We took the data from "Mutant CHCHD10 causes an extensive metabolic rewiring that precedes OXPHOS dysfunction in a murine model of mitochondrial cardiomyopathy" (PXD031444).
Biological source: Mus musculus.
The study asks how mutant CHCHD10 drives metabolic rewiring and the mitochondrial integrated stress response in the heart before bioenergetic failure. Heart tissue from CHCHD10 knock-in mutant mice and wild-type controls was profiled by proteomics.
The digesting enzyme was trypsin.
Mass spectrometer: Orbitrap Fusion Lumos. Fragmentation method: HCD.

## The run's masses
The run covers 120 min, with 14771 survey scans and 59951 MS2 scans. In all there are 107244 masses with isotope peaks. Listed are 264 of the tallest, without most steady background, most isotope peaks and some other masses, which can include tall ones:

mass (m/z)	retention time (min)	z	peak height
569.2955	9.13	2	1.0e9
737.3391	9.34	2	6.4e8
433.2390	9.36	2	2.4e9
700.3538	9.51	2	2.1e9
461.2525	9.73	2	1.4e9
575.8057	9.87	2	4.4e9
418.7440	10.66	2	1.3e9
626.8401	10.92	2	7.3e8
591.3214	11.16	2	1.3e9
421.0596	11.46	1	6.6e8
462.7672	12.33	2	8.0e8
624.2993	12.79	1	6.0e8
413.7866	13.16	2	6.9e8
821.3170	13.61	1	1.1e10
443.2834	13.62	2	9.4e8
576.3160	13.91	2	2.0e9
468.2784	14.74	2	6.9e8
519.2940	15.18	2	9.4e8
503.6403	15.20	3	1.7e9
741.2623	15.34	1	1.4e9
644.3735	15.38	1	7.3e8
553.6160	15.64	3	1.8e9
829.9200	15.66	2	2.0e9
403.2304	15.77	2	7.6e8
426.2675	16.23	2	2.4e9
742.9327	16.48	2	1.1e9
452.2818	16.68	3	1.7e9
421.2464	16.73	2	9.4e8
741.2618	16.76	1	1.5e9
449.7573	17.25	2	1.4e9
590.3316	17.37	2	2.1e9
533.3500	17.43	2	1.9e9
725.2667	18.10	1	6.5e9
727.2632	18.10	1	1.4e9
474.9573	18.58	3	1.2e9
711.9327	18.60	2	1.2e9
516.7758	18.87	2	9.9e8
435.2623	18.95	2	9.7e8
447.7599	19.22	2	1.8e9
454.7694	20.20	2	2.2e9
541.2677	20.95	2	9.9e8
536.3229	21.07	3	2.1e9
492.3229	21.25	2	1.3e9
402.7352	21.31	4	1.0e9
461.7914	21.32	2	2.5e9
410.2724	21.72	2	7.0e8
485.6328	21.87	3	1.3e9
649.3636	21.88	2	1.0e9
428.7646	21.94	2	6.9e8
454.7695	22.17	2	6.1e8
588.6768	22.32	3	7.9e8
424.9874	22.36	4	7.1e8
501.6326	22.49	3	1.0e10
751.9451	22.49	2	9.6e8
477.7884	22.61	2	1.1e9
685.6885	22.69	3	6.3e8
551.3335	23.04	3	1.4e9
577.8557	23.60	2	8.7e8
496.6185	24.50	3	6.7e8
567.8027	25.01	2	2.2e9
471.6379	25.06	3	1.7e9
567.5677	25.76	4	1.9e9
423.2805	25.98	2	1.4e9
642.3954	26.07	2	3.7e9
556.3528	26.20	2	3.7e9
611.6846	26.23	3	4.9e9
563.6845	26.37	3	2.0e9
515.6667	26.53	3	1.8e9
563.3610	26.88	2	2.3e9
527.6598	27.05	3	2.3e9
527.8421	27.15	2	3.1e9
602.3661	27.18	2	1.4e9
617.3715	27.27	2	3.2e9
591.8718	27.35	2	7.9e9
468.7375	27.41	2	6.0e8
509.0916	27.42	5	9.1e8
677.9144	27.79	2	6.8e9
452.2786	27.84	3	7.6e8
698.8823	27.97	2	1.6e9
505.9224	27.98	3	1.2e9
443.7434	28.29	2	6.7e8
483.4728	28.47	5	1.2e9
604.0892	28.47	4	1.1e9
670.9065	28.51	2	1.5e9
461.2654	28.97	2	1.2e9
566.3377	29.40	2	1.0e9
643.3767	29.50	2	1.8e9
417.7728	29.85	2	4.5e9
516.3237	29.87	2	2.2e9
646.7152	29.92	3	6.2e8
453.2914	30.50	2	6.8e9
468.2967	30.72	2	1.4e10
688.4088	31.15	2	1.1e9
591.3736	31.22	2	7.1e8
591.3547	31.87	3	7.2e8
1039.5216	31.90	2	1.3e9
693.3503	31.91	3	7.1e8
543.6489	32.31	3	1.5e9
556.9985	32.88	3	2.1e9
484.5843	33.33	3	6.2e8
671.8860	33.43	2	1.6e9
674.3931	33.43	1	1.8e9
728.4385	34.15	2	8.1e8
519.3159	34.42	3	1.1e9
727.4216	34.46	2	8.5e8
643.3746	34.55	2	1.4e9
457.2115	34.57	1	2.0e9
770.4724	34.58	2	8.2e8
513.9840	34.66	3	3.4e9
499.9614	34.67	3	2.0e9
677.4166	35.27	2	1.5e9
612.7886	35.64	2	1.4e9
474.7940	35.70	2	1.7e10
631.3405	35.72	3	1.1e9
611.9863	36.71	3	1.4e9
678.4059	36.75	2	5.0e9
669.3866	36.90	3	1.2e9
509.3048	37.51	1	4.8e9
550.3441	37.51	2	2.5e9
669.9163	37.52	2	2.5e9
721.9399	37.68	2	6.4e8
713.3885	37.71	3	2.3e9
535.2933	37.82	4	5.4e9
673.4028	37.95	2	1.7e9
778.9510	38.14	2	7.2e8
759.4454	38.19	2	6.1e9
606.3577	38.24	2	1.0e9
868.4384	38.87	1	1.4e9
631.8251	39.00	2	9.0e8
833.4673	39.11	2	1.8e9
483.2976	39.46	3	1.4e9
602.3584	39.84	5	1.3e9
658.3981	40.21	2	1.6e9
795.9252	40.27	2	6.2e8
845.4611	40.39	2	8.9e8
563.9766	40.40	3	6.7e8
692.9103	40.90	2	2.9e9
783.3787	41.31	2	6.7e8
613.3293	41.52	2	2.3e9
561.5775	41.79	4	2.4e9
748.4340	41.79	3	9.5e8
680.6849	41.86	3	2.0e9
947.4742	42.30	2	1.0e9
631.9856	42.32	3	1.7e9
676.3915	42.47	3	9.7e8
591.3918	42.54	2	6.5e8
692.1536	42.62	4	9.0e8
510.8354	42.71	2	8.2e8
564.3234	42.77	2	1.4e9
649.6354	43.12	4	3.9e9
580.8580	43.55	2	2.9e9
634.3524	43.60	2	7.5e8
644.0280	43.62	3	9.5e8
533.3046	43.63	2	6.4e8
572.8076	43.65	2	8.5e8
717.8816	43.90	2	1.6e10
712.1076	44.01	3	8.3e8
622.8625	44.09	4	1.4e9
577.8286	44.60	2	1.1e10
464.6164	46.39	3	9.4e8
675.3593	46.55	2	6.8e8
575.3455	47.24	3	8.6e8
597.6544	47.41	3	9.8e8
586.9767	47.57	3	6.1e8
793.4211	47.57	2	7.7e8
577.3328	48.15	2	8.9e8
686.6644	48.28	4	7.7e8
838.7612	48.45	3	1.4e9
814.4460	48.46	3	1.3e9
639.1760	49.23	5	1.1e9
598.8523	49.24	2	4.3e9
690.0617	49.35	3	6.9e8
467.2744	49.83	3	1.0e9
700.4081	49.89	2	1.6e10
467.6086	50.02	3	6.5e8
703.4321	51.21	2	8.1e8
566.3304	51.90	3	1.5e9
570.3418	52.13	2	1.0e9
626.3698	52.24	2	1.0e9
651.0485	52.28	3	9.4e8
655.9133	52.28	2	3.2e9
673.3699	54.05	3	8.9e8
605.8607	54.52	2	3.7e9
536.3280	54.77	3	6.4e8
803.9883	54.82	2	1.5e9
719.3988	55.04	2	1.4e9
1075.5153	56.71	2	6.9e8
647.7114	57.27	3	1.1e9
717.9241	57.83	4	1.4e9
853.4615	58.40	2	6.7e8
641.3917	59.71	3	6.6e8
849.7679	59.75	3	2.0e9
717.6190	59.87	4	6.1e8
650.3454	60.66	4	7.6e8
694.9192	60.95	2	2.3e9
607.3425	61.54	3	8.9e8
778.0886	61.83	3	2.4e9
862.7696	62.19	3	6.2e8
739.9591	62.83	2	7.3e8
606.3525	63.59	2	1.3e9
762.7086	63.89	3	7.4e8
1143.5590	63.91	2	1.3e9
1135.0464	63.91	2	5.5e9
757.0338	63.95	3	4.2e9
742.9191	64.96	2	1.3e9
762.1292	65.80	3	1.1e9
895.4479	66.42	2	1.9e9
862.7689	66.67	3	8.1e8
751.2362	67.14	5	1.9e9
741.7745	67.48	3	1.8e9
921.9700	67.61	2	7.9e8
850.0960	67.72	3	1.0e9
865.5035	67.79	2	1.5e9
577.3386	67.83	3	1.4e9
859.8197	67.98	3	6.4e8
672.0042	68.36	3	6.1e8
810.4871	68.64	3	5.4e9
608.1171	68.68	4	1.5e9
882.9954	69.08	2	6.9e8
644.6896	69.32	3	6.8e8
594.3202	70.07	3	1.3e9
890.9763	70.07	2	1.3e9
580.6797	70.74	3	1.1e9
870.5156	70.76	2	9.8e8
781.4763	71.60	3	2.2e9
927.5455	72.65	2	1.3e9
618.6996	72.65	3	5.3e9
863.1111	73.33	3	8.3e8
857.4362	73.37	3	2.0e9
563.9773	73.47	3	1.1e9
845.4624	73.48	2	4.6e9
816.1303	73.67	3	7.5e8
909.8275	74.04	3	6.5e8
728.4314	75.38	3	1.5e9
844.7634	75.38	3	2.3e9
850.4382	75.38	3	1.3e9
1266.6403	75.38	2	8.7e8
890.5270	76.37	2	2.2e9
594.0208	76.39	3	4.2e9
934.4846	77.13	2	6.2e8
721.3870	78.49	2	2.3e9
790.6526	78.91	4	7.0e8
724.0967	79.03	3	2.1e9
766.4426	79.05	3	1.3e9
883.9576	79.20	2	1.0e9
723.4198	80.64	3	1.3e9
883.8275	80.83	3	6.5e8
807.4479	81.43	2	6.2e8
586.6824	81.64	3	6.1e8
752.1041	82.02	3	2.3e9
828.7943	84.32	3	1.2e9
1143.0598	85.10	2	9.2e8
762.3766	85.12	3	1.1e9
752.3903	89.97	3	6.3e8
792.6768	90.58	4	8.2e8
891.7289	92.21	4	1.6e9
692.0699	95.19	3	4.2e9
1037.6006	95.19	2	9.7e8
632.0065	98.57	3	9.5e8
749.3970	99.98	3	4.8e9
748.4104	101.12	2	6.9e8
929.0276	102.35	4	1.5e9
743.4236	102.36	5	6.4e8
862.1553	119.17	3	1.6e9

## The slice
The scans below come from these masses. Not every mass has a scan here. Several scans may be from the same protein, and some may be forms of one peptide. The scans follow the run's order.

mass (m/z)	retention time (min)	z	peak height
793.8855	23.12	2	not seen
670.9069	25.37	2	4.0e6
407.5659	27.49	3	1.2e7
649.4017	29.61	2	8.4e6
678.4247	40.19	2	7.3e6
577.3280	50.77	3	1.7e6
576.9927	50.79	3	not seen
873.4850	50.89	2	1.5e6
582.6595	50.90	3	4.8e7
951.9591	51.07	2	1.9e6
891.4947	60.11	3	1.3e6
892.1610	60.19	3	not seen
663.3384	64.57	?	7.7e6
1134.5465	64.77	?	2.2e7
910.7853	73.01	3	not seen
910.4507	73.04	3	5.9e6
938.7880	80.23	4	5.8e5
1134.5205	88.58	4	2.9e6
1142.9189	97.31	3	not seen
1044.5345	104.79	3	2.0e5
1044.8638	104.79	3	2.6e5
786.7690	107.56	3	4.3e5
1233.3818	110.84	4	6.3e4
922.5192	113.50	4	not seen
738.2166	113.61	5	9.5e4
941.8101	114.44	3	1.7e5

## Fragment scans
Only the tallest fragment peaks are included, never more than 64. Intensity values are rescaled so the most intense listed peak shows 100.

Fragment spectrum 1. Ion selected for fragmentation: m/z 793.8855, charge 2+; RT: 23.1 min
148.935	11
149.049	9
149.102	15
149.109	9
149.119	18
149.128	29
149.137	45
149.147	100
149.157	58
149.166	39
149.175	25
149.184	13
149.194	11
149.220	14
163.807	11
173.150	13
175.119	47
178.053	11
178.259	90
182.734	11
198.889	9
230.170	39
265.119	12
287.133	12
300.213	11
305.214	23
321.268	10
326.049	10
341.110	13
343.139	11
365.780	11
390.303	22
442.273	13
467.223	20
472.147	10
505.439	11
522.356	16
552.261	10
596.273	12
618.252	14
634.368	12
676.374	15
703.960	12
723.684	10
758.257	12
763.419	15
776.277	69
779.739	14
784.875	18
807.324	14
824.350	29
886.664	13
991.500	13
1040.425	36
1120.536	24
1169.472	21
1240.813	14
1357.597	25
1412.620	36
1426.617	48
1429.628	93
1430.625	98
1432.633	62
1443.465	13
Peak assignments:
mz,ion
175.119,y1
467.223,y3
596.273,y4
824.350,y6
1040.425,y8
1169.472,y9
634.368,b3
763.419,b4
991.500,b6
1120.536,b7
287.133,y2-NH3
807.324,y6-NH3
390.303,a1
784.875,precursor-H2O^2+
305.214,whole tag
Leading candidate: (tmtpro)-LESENNEYER
Assignment confidence: 0.99
Not ruled out: none in contention

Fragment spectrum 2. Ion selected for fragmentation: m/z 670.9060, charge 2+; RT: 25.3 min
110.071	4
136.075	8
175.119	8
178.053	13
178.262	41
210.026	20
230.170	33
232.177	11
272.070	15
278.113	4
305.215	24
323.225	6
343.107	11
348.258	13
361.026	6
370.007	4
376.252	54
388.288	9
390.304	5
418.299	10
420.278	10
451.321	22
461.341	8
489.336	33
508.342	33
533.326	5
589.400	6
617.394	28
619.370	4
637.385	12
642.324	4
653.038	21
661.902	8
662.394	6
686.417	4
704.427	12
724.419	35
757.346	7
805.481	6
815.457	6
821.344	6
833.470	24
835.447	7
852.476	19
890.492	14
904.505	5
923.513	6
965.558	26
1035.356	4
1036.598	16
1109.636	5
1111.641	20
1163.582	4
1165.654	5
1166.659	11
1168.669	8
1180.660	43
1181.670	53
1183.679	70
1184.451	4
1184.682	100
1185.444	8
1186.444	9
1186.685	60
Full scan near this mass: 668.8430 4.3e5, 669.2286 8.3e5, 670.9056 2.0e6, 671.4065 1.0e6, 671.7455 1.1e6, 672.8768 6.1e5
Peak assignments:
mz,ion
451.321,y1
508.342,y2
637.385,y3
724.419,y4
852.476,y5
965.558,y6
376.252,b1
489.336,b2
617.394,b3
704.427,b4
833.470,b5
890.492,b6
619.370,y3-H2O
835.447,y5-NH3
686.417,b4-H2O
815.457,b5-H2O
348.258,a1
461.341,a2
589.400,a3
805.481,a5
661.902,precursor-H2O^2+
662.394,precursor-NH3^2+
305.215,whole tag
Leading candidate: (tmtpro)-ALQSEGK(tmtpro)
Assignment confidence: 0.99
Not ruled out: none in contention

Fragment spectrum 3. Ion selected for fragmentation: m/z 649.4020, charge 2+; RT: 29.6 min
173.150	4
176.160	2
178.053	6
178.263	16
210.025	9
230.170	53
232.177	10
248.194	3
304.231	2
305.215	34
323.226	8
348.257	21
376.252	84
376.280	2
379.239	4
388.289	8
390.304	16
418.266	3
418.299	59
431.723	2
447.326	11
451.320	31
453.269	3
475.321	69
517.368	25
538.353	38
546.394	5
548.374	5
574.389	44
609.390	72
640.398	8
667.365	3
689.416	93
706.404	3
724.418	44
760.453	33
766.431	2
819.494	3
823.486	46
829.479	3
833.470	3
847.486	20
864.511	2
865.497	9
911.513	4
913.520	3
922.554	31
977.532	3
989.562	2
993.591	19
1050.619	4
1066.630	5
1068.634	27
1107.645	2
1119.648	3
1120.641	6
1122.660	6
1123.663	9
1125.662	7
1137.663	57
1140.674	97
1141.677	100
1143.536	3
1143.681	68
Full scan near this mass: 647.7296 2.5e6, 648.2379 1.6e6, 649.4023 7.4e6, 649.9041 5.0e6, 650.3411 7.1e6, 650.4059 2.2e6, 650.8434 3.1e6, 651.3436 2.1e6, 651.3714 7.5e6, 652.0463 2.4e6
Peak assignments:
mz,ion
451.320,y1
538.353,y2
609.390,y3
724.418,y4
823.486,y5
922.554,y6
376.252,b1
475.321,b2
574.389,b3
689.416,b4
760.453,b5
847.486,b6
706.404,y4-H2O
453.269,y6-NH3^2+
829.479,b6-H2O
348.257,a1
447.326,a2
546.394,a3
819.494,a6
640.398,precursor-H2O^2+
305.215,whole tag
Leading candidate: (tmtpro)-AVVDASK(tmtpro)
Assignment confidence: 0.99
Not ruled out: none in contention

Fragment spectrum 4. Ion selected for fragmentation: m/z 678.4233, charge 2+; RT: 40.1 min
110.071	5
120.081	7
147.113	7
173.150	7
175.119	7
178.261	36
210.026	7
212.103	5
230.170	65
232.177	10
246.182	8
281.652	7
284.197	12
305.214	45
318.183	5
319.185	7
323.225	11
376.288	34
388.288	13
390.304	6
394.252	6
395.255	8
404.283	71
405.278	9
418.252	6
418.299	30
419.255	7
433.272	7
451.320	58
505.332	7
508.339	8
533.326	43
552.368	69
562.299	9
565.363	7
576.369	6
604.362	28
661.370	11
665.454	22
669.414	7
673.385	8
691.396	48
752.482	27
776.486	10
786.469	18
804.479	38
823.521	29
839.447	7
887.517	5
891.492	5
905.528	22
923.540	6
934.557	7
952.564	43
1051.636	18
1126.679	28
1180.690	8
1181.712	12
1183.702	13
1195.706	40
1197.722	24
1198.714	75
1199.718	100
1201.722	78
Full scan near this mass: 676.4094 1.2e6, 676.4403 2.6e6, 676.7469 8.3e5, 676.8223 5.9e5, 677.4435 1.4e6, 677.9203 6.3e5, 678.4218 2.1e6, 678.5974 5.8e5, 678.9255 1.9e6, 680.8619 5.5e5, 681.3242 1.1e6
Peak assignments:
mz,ion
451.320,y1
552.368,y2
665.454,y3
752.482,y4
823.521,y5
952.564,y6
404.283,b1
533.326,b2
604.362,b3
691.396,b4
804.479,b5
905.528,b6
934.557,y6-H2O
673.385,b4-H2O
786.469,b5-H2O
887.517,b6-H2O
376.288,a1
505.332,a2
576.369,a3
776.486,a5
669.414,precursor-H2O^2+
305.214,whole tag
Leading candidate: (tmtpro)-VEASITK(tmtpro)
Assignment confidence: 0.99
Not ruled out: none in contention

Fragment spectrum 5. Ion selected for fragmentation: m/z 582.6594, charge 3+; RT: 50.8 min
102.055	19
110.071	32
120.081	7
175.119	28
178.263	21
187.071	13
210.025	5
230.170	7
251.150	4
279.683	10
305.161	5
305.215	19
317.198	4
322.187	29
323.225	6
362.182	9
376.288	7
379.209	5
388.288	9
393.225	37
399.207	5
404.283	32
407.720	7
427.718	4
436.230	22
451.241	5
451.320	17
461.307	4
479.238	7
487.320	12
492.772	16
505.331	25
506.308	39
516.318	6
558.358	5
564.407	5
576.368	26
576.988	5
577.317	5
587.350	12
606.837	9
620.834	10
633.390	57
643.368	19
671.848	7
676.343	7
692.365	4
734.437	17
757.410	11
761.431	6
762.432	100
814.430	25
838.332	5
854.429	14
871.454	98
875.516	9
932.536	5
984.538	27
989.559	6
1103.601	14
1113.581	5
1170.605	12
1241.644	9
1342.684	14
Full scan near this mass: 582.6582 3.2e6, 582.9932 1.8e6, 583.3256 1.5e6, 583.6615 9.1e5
Peak assignments:
mz,ion
175.119,y1
322.187,y2
393.225,y3
506.308,y4
643.368,y5
757.410,y6
379.209,y6^2+
814.430,y7
407.720,y7^2+
871.454,y8
436.230,y8^2+
984.538,y9
492.772,y9^2+
1113.581,y10
1170.605,y11
1241.644,y12
1342.684,y13
671.848,y13^2+
404.283,b1
505.331,b2
576.368,b3
633.390,b4
762.432,b5
875.516,b6
932.536,b7
989.559,b8
1103.601,b9
620.834,b10^2+
305.161,y2-NH3
399.207,y7-NH3^2+
854.429,y8-NH3
427.718,y8-NH3^2+
487.320,b2-H2O
558.358,b3-H2O
376.288,a1
734.437,a5
576.988,precursor-NH3^3+
187.071,internal GE
251.150,internal HL
102.055,immonium E
110.071,immonium H
120.081,immonium F
305.215,whole tag
577.317,precursor-NH3^3+ 13C
Leading candidate: (tmtpro)-VTAGELGGNHLAFR
Assignment confidence: 0.99
Not ruled out: none in contention

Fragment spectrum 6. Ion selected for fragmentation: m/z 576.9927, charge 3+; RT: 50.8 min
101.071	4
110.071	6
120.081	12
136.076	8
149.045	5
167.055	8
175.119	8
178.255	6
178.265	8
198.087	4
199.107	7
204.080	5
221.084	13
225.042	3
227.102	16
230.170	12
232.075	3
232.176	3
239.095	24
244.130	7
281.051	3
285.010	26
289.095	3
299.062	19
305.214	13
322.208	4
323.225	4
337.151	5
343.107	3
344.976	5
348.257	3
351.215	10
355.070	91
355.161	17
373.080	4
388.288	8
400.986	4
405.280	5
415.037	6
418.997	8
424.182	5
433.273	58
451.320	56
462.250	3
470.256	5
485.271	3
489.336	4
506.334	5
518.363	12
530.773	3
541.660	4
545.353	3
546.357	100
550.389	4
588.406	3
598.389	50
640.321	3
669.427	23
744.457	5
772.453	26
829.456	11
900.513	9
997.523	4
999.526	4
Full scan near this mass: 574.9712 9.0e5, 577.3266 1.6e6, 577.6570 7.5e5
Peak assignments:
mz,ion
451.320,y1
598.389,y2
669.427,y3
829.456,y4
433.273,b1
546.357,b2
772.453,b4
900.513,b5
405.280,a1
518.363,a2
744.457,a4
199.107,internal PE-CO
204.080,internal C(cam)A-CO
227.102,internal PE
232.075,internal C(cam)A
289.095,internal QC(cam)
337.151,internal PEQ-H2O
355.161,internal PEQ
101.071,immonium Q
120.081,immonium F
305.214,whole tag
Leading candidate: (tmtpro)-QLPEQC(cam)AFK(tmtpro)
Assignment confidence: 0.99
Not ruled out: none in contention

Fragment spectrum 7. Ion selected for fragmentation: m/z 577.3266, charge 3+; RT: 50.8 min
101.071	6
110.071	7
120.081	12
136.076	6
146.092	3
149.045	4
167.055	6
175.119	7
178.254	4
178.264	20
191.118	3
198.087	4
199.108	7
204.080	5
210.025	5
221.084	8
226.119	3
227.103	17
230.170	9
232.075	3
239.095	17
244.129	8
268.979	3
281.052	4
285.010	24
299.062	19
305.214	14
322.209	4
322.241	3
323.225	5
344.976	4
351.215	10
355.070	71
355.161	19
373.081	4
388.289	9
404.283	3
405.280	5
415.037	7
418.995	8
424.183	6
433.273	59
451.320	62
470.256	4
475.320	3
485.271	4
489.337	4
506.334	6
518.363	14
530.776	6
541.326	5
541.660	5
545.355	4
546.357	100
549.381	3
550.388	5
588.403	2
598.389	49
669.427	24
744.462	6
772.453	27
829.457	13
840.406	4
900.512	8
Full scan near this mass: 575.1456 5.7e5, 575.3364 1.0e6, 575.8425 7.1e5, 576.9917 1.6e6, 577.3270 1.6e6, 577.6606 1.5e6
Peak assignments:
mz,ion
451.320,y1
598.389,y2
669.427,y3
829.457,y4
433.273,b1
546.357,b2
772.453,b4
900.512,b5
405.280,a1
518.363,a2
744.462,a4
199.108,internal PE-CO
204.080,internal C(cam)A-CO
227.103,internal PE
232.075,internal C(cam)A
355.161,internal PEQ
101.071,immonium Q
120.081,immonium F
305.214,whole tag
Leading candidate: (tmtpro)-QLPEQC(cam)AFK(tmtpro) at M+1
Assignment confidence: 0.99
Not ruled out: none in contention

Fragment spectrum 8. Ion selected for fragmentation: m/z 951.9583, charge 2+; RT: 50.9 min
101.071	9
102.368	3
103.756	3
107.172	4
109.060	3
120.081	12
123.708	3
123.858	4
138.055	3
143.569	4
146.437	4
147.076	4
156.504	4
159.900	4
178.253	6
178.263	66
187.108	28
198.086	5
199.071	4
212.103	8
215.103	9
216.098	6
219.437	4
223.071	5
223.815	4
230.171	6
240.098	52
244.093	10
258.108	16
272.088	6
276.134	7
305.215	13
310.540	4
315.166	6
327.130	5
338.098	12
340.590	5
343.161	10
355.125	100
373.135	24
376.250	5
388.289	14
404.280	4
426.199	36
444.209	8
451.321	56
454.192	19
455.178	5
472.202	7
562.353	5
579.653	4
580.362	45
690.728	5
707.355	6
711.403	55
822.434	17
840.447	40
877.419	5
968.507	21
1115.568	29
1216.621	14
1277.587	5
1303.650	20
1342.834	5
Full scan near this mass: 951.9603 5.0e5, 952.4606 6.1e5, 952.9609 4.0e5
Peak assignments:
mz,ion
451.321,y1
580.362,y2
711.403,y3
840.447,y4
968.507,y5
1115.568,y6
1216.621,y7
1303.650,y8
258.108,b2
373.135,b3
472.202,b4
562.353,y2-H2O
822.434,y4-H2O
707.355,y9-H2O^2+
240.098,b2-H2O
355.125,b3-H2O
454.192,b4-H2O
455.178,b4-NH3
444.209,a4
187.108,internal DV-CO
198.086,internal QS-H2O
215.103,internal DV
216.098,internal QS
244.093,internal QD
276.134,internal FQ
315.166,internal VQS
343.161,internal QDV
101.071,immonium Q
120.081,immonium F
305.215,whole tag
Leading candidate: EQDVQSTFQEMEK(tmtpro)
Assignment confidence: 0.99
Not ruled out: none in contention

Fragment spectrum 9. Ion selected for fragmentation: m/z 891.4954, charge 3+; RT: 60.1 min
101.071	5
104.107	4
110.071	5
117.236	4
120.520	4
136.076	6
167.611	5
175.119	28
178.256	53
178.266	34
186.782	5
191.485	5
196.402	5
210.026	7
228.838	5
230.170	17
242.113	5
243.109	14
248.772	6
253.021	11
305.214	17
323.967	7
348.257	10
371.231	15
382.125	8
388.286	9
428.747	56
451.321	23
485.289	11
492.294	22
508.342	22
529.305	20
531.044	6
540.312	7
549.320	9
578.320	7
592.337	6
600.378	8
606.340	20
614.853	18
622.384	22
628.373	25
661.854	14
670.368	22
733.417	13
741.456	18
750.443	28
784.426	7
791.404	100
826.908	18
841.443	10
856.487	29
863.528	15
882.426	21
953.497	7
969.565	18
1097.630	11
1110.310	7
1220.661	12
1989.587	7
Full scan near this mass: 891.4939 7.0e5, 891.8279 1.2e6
Peak assignments:
mz,ion
451.321,y1
508.342,y2
622.384,y3
750.443,y4
863.528,y5
1220.661,y8
529.305,b2
628.373,b3
741.456,b4
371.231,b4^2+
856.487,b5
428.747,b5^2+
969.565,b6
485.289,b6^2+
1097.630,b7
549.320,b7^2+
606.340,b8^2+
670.368,b9^2+
784.426,b11^2+
841.443,b12^2+
733.417,y4-NH3
540.312,b7-H2O^2+
661.854,b9-NH3^2+
953.497,b14-NH3^2+
600.378,a3
243.109,internal QN
101.071,immonium Q
110.071,immonium H
305.214,whole tag
Leading candidate: (tmtpro)-SHVLDLQNQLDNQIQNGK(tmtpro)
Assignment confidence: 0.99
Not ruled out: none in contention

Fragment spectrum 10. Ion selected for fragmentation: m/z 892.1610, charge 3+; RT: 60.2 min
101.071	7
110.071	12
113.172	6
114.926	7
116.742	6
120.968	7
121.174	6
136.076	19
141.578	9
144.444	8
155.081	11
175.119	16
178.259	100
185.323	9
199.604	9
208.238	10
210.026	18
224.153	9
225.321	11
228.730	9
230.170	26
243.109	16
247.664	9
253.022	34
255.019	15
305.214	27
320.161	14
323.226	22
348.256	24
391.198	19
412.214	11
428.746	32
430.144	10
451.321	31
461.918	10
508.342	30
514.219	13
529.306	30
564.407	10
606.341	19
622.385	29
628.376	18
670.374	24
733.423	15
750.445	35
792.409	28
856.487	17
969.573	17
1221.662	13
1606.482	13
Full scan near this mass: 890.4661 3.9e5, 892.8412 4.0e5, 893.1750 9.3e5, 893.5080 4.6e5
Peak assignments:
mz,ion
451.321,y1
508.342,y2
622.385,y3
750.445,y4
529.306,b2
628.376,b3
856.487,b5
428.746,b5^2+
969.573,b6
606.341,b8^2+
670.374,b9^2+
733.423,y4-NH3
101.071,immonium Q
110.071,immonium H
305.214,whole tag
Leading candidate: (tmtpro)-SHVLDLQNQLDNQIQNGK(tmtpro) at M+2
Assignment confidence: 0.95
Not ruled out: none in contention

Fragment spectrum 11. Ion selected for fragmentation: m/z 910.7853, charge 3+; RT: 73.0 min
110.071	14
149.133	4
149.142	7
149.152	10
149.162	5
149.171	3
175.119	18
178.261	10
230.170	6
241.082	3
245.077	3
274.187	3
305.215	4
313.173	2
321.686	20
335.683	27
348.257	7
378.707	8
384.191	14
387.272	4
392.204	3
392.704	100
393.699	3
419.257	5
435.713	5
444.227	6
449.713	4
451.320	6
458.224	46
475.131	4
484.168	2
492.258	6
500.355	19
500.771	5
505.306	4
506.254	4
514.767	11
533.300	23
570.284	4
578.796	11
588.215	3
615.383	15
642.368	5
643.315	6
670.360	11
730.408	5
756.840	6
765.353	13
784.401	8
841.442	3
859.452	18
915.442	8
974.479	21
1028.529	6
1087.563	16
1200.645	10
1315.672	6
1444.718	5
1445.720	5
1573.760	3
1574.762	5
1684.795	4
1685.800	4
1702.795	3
Peak assignments:
mz,ion
175.119,y1
274.187,y2
387.272,y3
500.355,y4
615.383,y5
730.408,y6
859.452,y7
974.479,y8
1087.563,y9
1200.645,y10
1315.672,y11
1444.718,y12
1573.760,y13
419.257,b1
533.300,b2
670.360,b3
335.683,b3^2+
784.401,b4
392.704,b4^2+
915.442,b5
458.224,b5^2+
1028.529,b6
514.767,b6^2+
578.796,b7^2+
643.315,b8^2+
765.353,b10^2+
841.442,y7-H2O
1684.795,y14-NH3
384.191,b4-NH3^2+
449.713,b5-NH3^2+
506.254,b6-NH3^2+
570.284,b7-NH3^2+
756.840,b10-NH3^2+
505.306,a2
642.368,a3
245.077,internal ED
475.131,internal DEDD
110.071,immonium H
305.215,whole tag
1445.720,y12 13C
1574.762,y13 13C
1685.800,y14-NH3 13C
Leading candidate: (tmtpro)-NNHNMLQEEDLIDEDDILVR at M+1
Assignment confidence: 0.99
Not ruled out: none in contention

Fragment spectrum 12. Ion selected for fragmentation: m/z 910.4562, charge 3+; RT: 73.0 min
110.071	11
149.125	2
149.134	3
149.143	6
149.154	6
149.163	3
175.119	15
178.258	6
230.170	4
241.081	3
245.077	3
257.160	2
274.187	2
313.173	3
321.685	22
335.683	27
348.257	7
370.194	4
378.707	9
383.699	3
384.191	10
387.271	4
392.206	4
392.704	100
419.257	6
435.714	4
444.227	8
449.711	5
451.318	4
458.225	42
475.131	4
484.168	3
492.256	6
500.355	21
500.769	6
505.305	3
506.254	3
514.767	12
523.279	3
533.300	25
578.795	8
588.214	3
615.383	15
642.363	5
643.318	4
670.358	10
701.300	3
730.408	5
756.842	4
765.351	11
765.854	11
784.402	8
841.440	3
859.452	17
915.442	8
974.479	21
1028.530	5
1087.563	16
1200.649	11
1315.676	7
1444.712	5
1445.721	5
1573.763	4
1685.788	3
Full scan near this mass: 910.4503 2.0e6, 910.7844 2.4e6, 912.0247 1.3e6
Peak assignments:
mz,ion
175.119,y1
274.187,y2
387.271,y3
500.355,y4
615.383,y5
730.408,y6
859.452,y7
974.479,y8
1087.563,y9
1200.649,y10
1315.676,y11
1444.712,y12
1573.763,y13
419.257,b1
533.300,b2
670.358,b3
335.683,b3^2+
784.402,b4
392.704,b4^2+
915.442,b5
458.225,b5^2+
1028.530,b6
514.767,b6^2+
578.795,b7^2+
643.318,b8^2+
765.351,b10^2+
257.160,y2-NH3
841.440,y7-H2O
383.699,b4-H2O^2+
384.191,b4-NH3^2+
449.711,b5-NH3^2+
506.254,b6-NH3^2+
756.842,b10-NH3^2+
505.305,a2
642.363,a3
245.077,internal ED
475.131,internal DEDD
110.071,immonium H
765.854,b10^2+ 13C
1445.721,y12 13C
Leading candidate: (tmtpro)-NNHNMLQEEDLIDEDDILVR
Assignment confidence: 0.99
Not ruled out: none in contention

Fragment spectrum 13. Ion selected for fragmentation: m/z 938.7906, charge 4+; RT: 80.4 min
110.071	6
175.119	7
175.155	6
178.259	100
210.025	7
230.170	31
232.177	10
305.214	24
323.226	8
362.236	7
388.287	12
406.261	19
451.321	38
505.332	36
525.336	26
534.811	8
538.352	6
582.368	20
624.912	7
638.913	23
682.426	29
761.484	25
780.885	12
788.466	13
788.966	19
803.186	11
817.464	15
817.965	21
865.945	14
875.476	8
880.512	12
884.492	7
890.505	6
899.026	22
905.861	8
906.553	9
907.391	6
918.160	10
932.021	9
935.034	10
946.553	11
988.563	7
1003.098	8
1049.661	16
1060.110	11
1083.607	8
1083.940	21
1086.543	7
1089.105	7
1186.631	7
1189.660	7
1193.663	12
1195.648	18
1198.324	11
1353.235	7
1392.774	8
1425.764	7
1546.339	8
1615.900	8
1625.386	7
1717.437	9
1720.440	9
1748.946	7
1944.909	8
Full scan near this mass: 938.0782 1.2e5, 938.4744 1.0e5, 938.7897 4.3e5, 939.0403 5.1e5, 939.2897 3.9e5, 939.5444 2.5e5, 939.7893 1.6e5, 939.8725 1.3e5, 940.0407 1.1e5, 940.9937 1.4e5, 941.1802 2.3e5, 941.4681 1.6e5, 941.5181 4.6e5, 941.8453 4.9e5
Peak assignments:
mz,ion
451.321,y1
1049.661,y6
525.336,y6^2+
1392.774,y9
817.464,y11^2+
1748.946,y12
1089.105,y16^2+
406.261,b1
505.332,b2
582.368,b5^2+
638.913,b6^2+
682.426,b7^2+
788.466,b9^2+
1060.110,b14^2+
1615.900,y11-H2O
1186.631,y18-NH3^2+
880.512,b11-H2O^2+
305.214,whole tag
788.966,b9^2+ 13C
817.965,y11^2+ 13C
Leading candidate: (tmtpro)-TVPK(tmtpro)EISPDTTLLDLQNNDISELRK(tmtpro)
Assignment confidence: 0.90
Not ruled out: none in contention

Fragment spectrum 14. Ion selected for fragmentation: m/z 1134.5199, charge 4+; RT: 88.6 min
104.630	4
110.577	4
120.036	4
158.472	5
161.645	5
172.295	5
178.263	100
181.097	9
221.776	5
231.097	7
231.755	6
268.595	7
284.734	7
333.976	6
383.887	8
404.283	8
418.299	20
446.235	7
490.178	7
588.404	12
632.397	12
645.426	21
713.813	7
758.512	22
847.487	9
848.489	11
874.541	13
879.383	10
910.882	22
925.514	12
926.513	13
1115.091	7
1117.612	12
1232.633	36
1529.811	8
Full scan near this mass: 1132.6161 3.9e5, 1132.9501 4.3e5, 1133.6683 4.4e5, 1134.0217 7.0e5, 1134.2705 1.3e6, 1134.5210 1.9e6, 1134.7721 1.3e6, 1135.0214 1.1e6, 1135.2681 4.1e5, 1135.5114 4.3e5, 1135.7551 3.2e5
Peak assignments: none
Leading candidate: unknown

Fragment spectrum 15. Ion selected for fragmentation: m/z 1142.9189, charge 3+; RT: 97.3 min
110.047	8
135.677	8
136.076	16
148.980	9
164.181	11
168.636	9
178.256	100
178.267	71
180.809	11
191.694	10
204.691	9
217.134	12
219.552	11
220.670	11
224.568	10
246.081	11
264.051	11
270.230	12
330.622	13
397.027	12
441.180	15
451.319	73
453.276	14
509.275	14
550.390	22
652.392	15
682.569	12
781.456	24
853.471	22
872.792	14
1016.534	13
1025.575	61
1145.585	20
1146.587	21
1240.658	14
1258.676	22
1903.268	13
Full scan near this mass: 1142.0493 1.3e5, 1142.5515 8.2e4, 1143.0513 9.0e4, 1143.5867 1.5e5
Peak assignments:
mz,ion
451.319,y1
550.390,y2
781.456,y4
1025.575,y6
1240.658,y8
652.392,b3
853.471,b5
1016.534,b6
1145.585,b7
1258.676,b8
136.076,immonium Y
1146.587,b7 13C
Leading candidate: (tmtpro)-ISFNSYELGSLQVEDEASQPFC(cam)AVK(tmtpro)
Assignment confidence: 0.90
Not ruled out: none in contention

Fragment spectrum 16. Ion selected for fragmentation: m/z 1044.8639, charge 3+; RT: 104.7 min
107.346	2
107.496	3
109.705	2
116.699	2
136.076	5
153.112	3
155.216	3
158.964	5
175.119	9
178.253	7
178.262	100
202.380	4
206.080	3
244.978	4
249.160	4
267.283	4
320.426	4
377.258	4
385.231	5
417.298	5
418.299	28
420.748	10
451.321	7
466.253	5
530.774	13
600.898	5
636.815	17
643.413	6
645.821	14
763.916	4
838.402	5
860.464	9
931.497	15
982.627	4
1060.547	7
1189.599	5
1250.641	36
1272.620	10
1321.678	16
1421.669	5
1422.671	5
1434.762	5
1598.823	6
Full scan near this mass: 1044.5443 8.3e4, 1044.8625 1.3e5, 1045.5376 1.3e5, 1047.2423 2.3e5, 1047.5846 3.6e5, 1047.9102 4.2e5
Peak assignments:
mz,ion
175.119,y1
838.402,y7
1250.641,y11
1321.678,y12
1434.762,y13
418.299,b1
643.413,b3
860.464,b5
931.497,b6
1060.547,b7
1189.599,b8
1421.669,b10
1272.620,b9-H2O
136.076,immonium Y
1422.671,b10 13C
Leading candidate: (tmtpro)-LPQGC(cam)AEQ(deam)TMIYLAPTLTASNYLDR at M+1
Assignment confidence: 0.90
Not ruled out: none in contention

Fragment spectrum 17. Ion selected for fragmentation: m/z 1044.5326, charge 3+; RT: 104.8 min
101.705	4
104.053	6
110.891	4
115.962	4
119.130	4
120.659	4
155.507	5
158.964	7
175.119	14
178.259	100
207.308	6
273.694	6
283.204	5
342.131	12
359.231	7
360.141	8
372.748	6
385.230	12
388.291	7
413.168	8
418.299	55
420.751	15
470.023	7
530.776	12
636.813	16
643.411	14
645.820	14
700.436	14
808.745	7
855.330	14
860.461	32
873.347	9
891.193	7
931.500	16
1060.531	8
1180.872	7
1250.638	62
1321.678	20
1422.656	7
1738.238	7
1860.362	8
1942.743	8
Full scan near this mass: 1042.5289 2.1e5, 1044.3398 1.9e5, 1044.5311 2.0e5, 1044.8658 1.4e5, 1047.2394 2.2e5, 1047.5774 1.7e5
Peak assignments:
mz,ion
175.119,y1
1250.638,y11
1321.678,y12
418.299,b1
643.411,b3
700.436,b4
860.461,b5
931.500,b6
342.131,internal EQ(deam)T-H2O
360.141,internal EQ(deam)T
104.053,immonium M
Leading candidate: (tmtpro)-LPQGC(cam)AEQ(deam)TMIYLAPTLTASNYLDR
Assignment confidence: 0.70
Not ruled out: (tmtpro)-LPQGC(cam)AEQTMIYLAPTLTASNYLDR at M+1 (confidence 0.20)
Either deamidation, or the instrument picked a heavier isotope.

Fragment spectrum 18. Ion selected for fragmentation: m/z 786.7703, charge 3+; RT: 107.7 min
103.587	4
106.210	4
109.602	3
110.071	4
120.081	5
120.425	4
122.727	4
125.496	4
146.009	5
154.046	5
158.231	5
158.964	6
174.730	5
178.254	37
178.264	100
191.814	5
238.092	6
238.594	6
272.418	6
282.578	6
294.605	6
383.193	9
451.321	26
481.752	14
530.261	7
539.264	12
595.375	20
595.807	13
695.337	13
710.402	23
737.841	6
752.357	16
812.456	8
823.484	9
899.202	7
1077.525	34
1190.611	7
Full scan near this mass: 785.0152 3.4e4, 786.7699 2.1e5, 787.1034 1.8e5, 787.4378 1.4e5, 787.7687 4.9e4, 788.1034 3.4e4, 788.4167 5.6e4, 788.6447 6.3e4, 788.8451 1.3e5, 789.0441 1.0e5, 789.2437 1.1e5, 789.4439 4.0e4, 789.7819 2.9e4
Peak assignments:
mz,ion
451.321,y1
595.375,y3
710.402,y4
823.484,y5
695.337,b3
752.357,b4
1077.525,b7
1190.611,b8
383.193,internal GPID
120.081,immonium F
Leading candidate: (tmtpro)-C(cam)TEGPIDLVFVIDGSK(tmtpro)
Assignment confidence: 0.99
Not ruled out: none in contention

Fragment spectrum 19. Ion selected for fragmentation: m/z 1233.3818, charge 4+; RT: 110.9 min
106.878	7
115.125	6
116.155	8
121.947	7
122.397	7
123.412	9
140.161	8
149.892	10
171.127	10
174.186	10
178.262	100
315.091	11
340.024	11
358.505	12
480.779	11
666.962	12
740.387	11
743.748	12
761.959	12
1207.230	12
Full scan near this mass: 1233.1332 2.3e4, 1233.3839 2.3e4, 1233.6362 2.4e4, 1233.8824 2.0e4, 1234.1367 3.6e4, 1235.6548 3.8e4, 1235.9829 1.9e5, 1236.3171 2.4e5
Peak assignments: none
Leading candidate: no confident match

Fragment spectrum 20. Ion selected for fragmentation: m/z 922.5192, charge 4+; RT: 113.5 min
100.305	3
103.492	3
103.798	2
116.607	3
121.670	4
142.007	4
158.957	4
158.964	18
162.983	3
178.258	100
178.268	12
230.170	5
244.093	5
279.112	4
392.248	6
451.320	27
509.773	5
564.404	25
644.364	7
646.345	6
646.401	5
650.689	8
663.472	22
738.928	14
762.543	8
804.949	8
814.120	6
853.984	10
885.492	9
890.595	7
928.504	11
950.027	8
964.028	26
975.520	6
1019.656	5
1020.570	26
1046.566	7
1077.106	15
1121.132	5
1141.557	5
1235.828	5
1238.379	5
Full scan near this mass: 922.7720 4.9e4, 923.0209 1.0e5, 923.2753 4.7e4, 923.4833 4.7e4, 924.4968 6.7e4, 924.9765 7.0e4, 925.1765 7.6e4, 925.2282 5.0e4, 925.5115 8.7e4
Peak assignments:
mz,ion
451.320,y1
564.404,y2
663.472,y3
762.543,y4
890.595,y5
1019.656,y6
392.248,b1
644.364,b9^2+
928.504,b15^2+
964.028,b16^2+
1020.570,b17^2+
1077.106,b18^2+
804.949,b12-H2O^2+
244.093,internal NE
Leading candidate: (tmtpro)-SPASIEELRPLEAASAILSQADNEQVVLK(tmtpro)
Assignment confidence: 0.90
Not ruled out: none in contention

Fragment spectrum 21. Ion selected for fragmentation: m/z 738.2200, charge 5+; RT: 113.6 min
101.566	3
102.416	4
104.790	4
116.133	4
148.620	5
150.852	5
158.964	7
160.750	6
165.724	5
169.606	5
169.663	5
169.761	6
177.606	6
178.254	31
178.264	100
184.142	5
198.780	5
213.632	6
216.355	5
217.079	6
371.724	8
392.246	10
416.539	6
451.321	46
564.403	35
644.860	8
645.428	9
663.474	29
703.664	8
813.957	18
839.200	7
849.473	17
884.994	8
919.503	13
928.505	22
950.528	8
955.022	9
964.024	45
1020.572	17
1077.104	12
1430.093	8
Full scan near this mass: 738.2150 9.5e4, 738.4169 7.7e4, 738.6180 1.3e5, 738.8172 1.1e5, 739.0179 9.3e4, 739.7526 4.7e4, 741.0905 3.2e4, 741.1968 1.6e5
The same neutral mass as scan 20, in a different charge state and at about the same time. Shared peaks include that scan's b1, b15^2+, b16^2+, b17^2+, b18^2+, y1, y2 and y3.
Peak assignments:
mz,ion
451.321,y1
564.403,y2
663.474,y3
392.246,b1
813.957,b12^2+
849.473,b13^2+
884.994,b14^2+
928.505,b15^2+
964.024,b16^2+
1020.572,b17^2+
1077.104,b18^2+
919.503,b15-H2O^2+
955.022,b16-H2O^2+
Leading candidate: (tmtpro)-SPASIEELRPLEAASAILSQADNEQVVLK(tmtpro)
Assignment confidence: 0.90
Not ruled out: none in contention

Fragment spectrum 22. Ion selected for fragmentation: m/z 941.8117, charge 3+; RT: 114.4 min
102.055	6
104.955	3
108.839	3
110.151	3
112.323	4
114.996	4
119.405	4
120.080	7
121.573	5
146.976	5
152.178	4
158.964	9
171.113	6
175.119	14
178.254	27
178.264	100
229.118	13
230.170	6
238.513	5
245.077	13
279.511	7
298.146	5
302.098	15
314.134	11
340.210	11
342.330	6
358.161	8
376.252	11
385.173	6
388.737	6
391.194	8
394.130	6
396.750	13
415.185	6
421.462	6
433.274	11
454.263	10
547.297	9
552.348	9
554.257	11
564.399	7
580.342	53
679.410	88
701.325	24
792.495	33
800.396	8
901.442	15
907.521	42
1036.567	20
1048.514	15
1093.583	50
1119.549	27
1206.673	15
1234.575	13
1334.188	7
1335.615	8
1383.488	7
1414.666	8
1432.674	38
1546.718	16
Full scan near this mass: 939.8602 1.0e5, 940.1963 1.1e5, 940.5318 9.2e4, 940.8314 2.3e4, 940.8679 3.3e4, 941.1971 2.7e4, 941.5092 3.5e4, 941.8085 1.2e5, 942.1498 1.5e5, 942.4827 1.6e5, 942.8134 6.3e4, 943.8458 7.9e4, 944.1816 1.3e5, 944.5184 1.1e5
Peak assignments:
mz,ion
175.119,y1
391.194,y3
554.257,y4
701.325,y5
800.396,y6
901.442,y7
1048.514,y8
1119.549,y9
1234.575,y10
1335.615,y11
1432.674,y12
1546.718,y13
376.252,b1
433.274,b2
580.342,b3
679.410,b4
792.495,b5
907.521,b6
1036.567,b7
1093.583,b8
1206.673,b9
1414.666,y12-H2O
552.348,a3
171.113,internal GL
229.118,internal LD
245.077,internal DE
302.098,internal DEG
314.134,internal PTD
358.161,internal LDE
385.173,internal PTDA
415.185,internal LDEG
102.055,immonium E
120.080,immonium F
Leading candidate: (tmtpro)-AGFVLDEGLANPTDAFTVFYSER
Assignment confidence: 0.99
Not ruled out: none in contention

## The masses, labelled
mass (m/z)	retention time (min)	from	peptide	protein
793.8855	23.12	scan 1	(tmtpro)-LESENNEYER	Prpf6
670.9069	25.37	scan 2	(tmtpro)-ALQSEGK(tmtpro)	Gvin1
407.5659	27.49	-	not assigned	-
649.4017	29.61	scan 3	(tmtpro)-AVVDASK(tmtpro)	Cpne1
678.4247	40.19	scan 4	(tmtpro)-VEASITK(tmtpro)	C4b (or a close relative)
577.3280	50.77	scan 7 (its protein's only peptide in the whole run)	(tmtpro)-QLPEQC(cam)AFK(tmtpro) at M+1	Camp (rests on one peptide)
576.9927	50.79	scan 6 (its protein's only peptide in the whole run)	(tmtpro)-QLPEQC(cam)AFK(tmtpro)	Camp (rests on one peptide)
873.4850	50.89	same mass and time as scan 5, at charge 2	(tmtpro)-VTAGELGGNHLAFR	Cbr4
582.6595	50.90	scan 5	(tmtpro)-VTAGELGGNHLAFR	Cbr4
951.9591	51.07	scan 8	EQDVQSTFQEMEK(tmtpro)	Cbr4
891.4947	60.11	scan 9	(tmtpro)-SHVLDLQNQLDNQIQNGK(tmtpro)	Gvin1
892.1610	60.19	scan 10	(tmtpro)-SHVLDLQNQLDNQIQNGK(tmtpro) at M+2	Gvin1
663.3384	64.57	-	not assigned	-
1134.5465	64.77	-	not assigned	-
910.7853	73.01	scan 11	(tmtpro)-NNHNMLQEEDLIDEDDILVR at M+1	C4b
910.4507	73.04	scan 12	(tmtpro)-NNHNMLQEEDLIDEDDILVR	C4b
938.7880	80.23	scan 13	(tmtpro)-TVPK(tmtpro)EISPDTTLLDLQNNDISELRK(tmtpro)	Bgn
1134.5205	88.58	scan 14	not assigned	-
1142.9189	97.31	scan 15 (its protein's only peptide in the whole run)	(tmtpro)-ISFNSYELGSLQVEDEASQPFC(cam)AVK(tmtpro)	Prkcd (rests on one peptide)
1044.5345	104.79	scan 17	(tmtpro)-LPQGC(cam)AEQ(deam)TMIYLAPTLTASNYLDR (uncertain)	C4b
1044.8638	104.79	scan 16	(tmtpro)-LPQGC(cam)AEQ(deam)TMIYLAPTLTASNYLDR at M+1	C4b
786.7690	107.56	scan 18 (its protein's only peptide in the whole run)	(tmtpro)-C(cam)TEGPIDLVFVIDGSK(tmtpro)	Matn2 (rests on one peptide)
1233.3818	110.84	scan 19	not assigned	-
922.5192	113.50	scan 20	(tmtpro)-SPASIEELRPLEAASAILSQADNEQVVLK(tmtpro)	Gnl3
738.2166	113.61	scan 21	(tmtpro)-SPASIEELRPLEAASAILSQADNEQVVLK(tmtpro)	Gnl3
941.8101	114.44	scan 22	(tmtpro)-AGFVLDEGLANPTDAFTVFYSER	a variant or close relative of Acy1

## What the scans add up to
- Scans 2, 9 and 10: 2 peptides of Interferon-induced very large GTPase 1 (Gvin1, Q80SU7). These scans cover residues 114-120 and 1766-1783 of its 2427 residues.
- Scans 4, 11, 12, 16 and 17: 3 peptides of Complement C4-B (C4b, P01029). These scans cover residues 754-773, 1002-1026 and 1164-1170 of its 1738 residues. 1 of the peptides could also come from a close relative.
- Scans 5 and 8: 2 peptides of 3-oxoacyl-[acyl-carrier-protein] reductase (Cbr4, Q91VT4). These scans cover residues 41-54 and 60-72 of its 236 residues.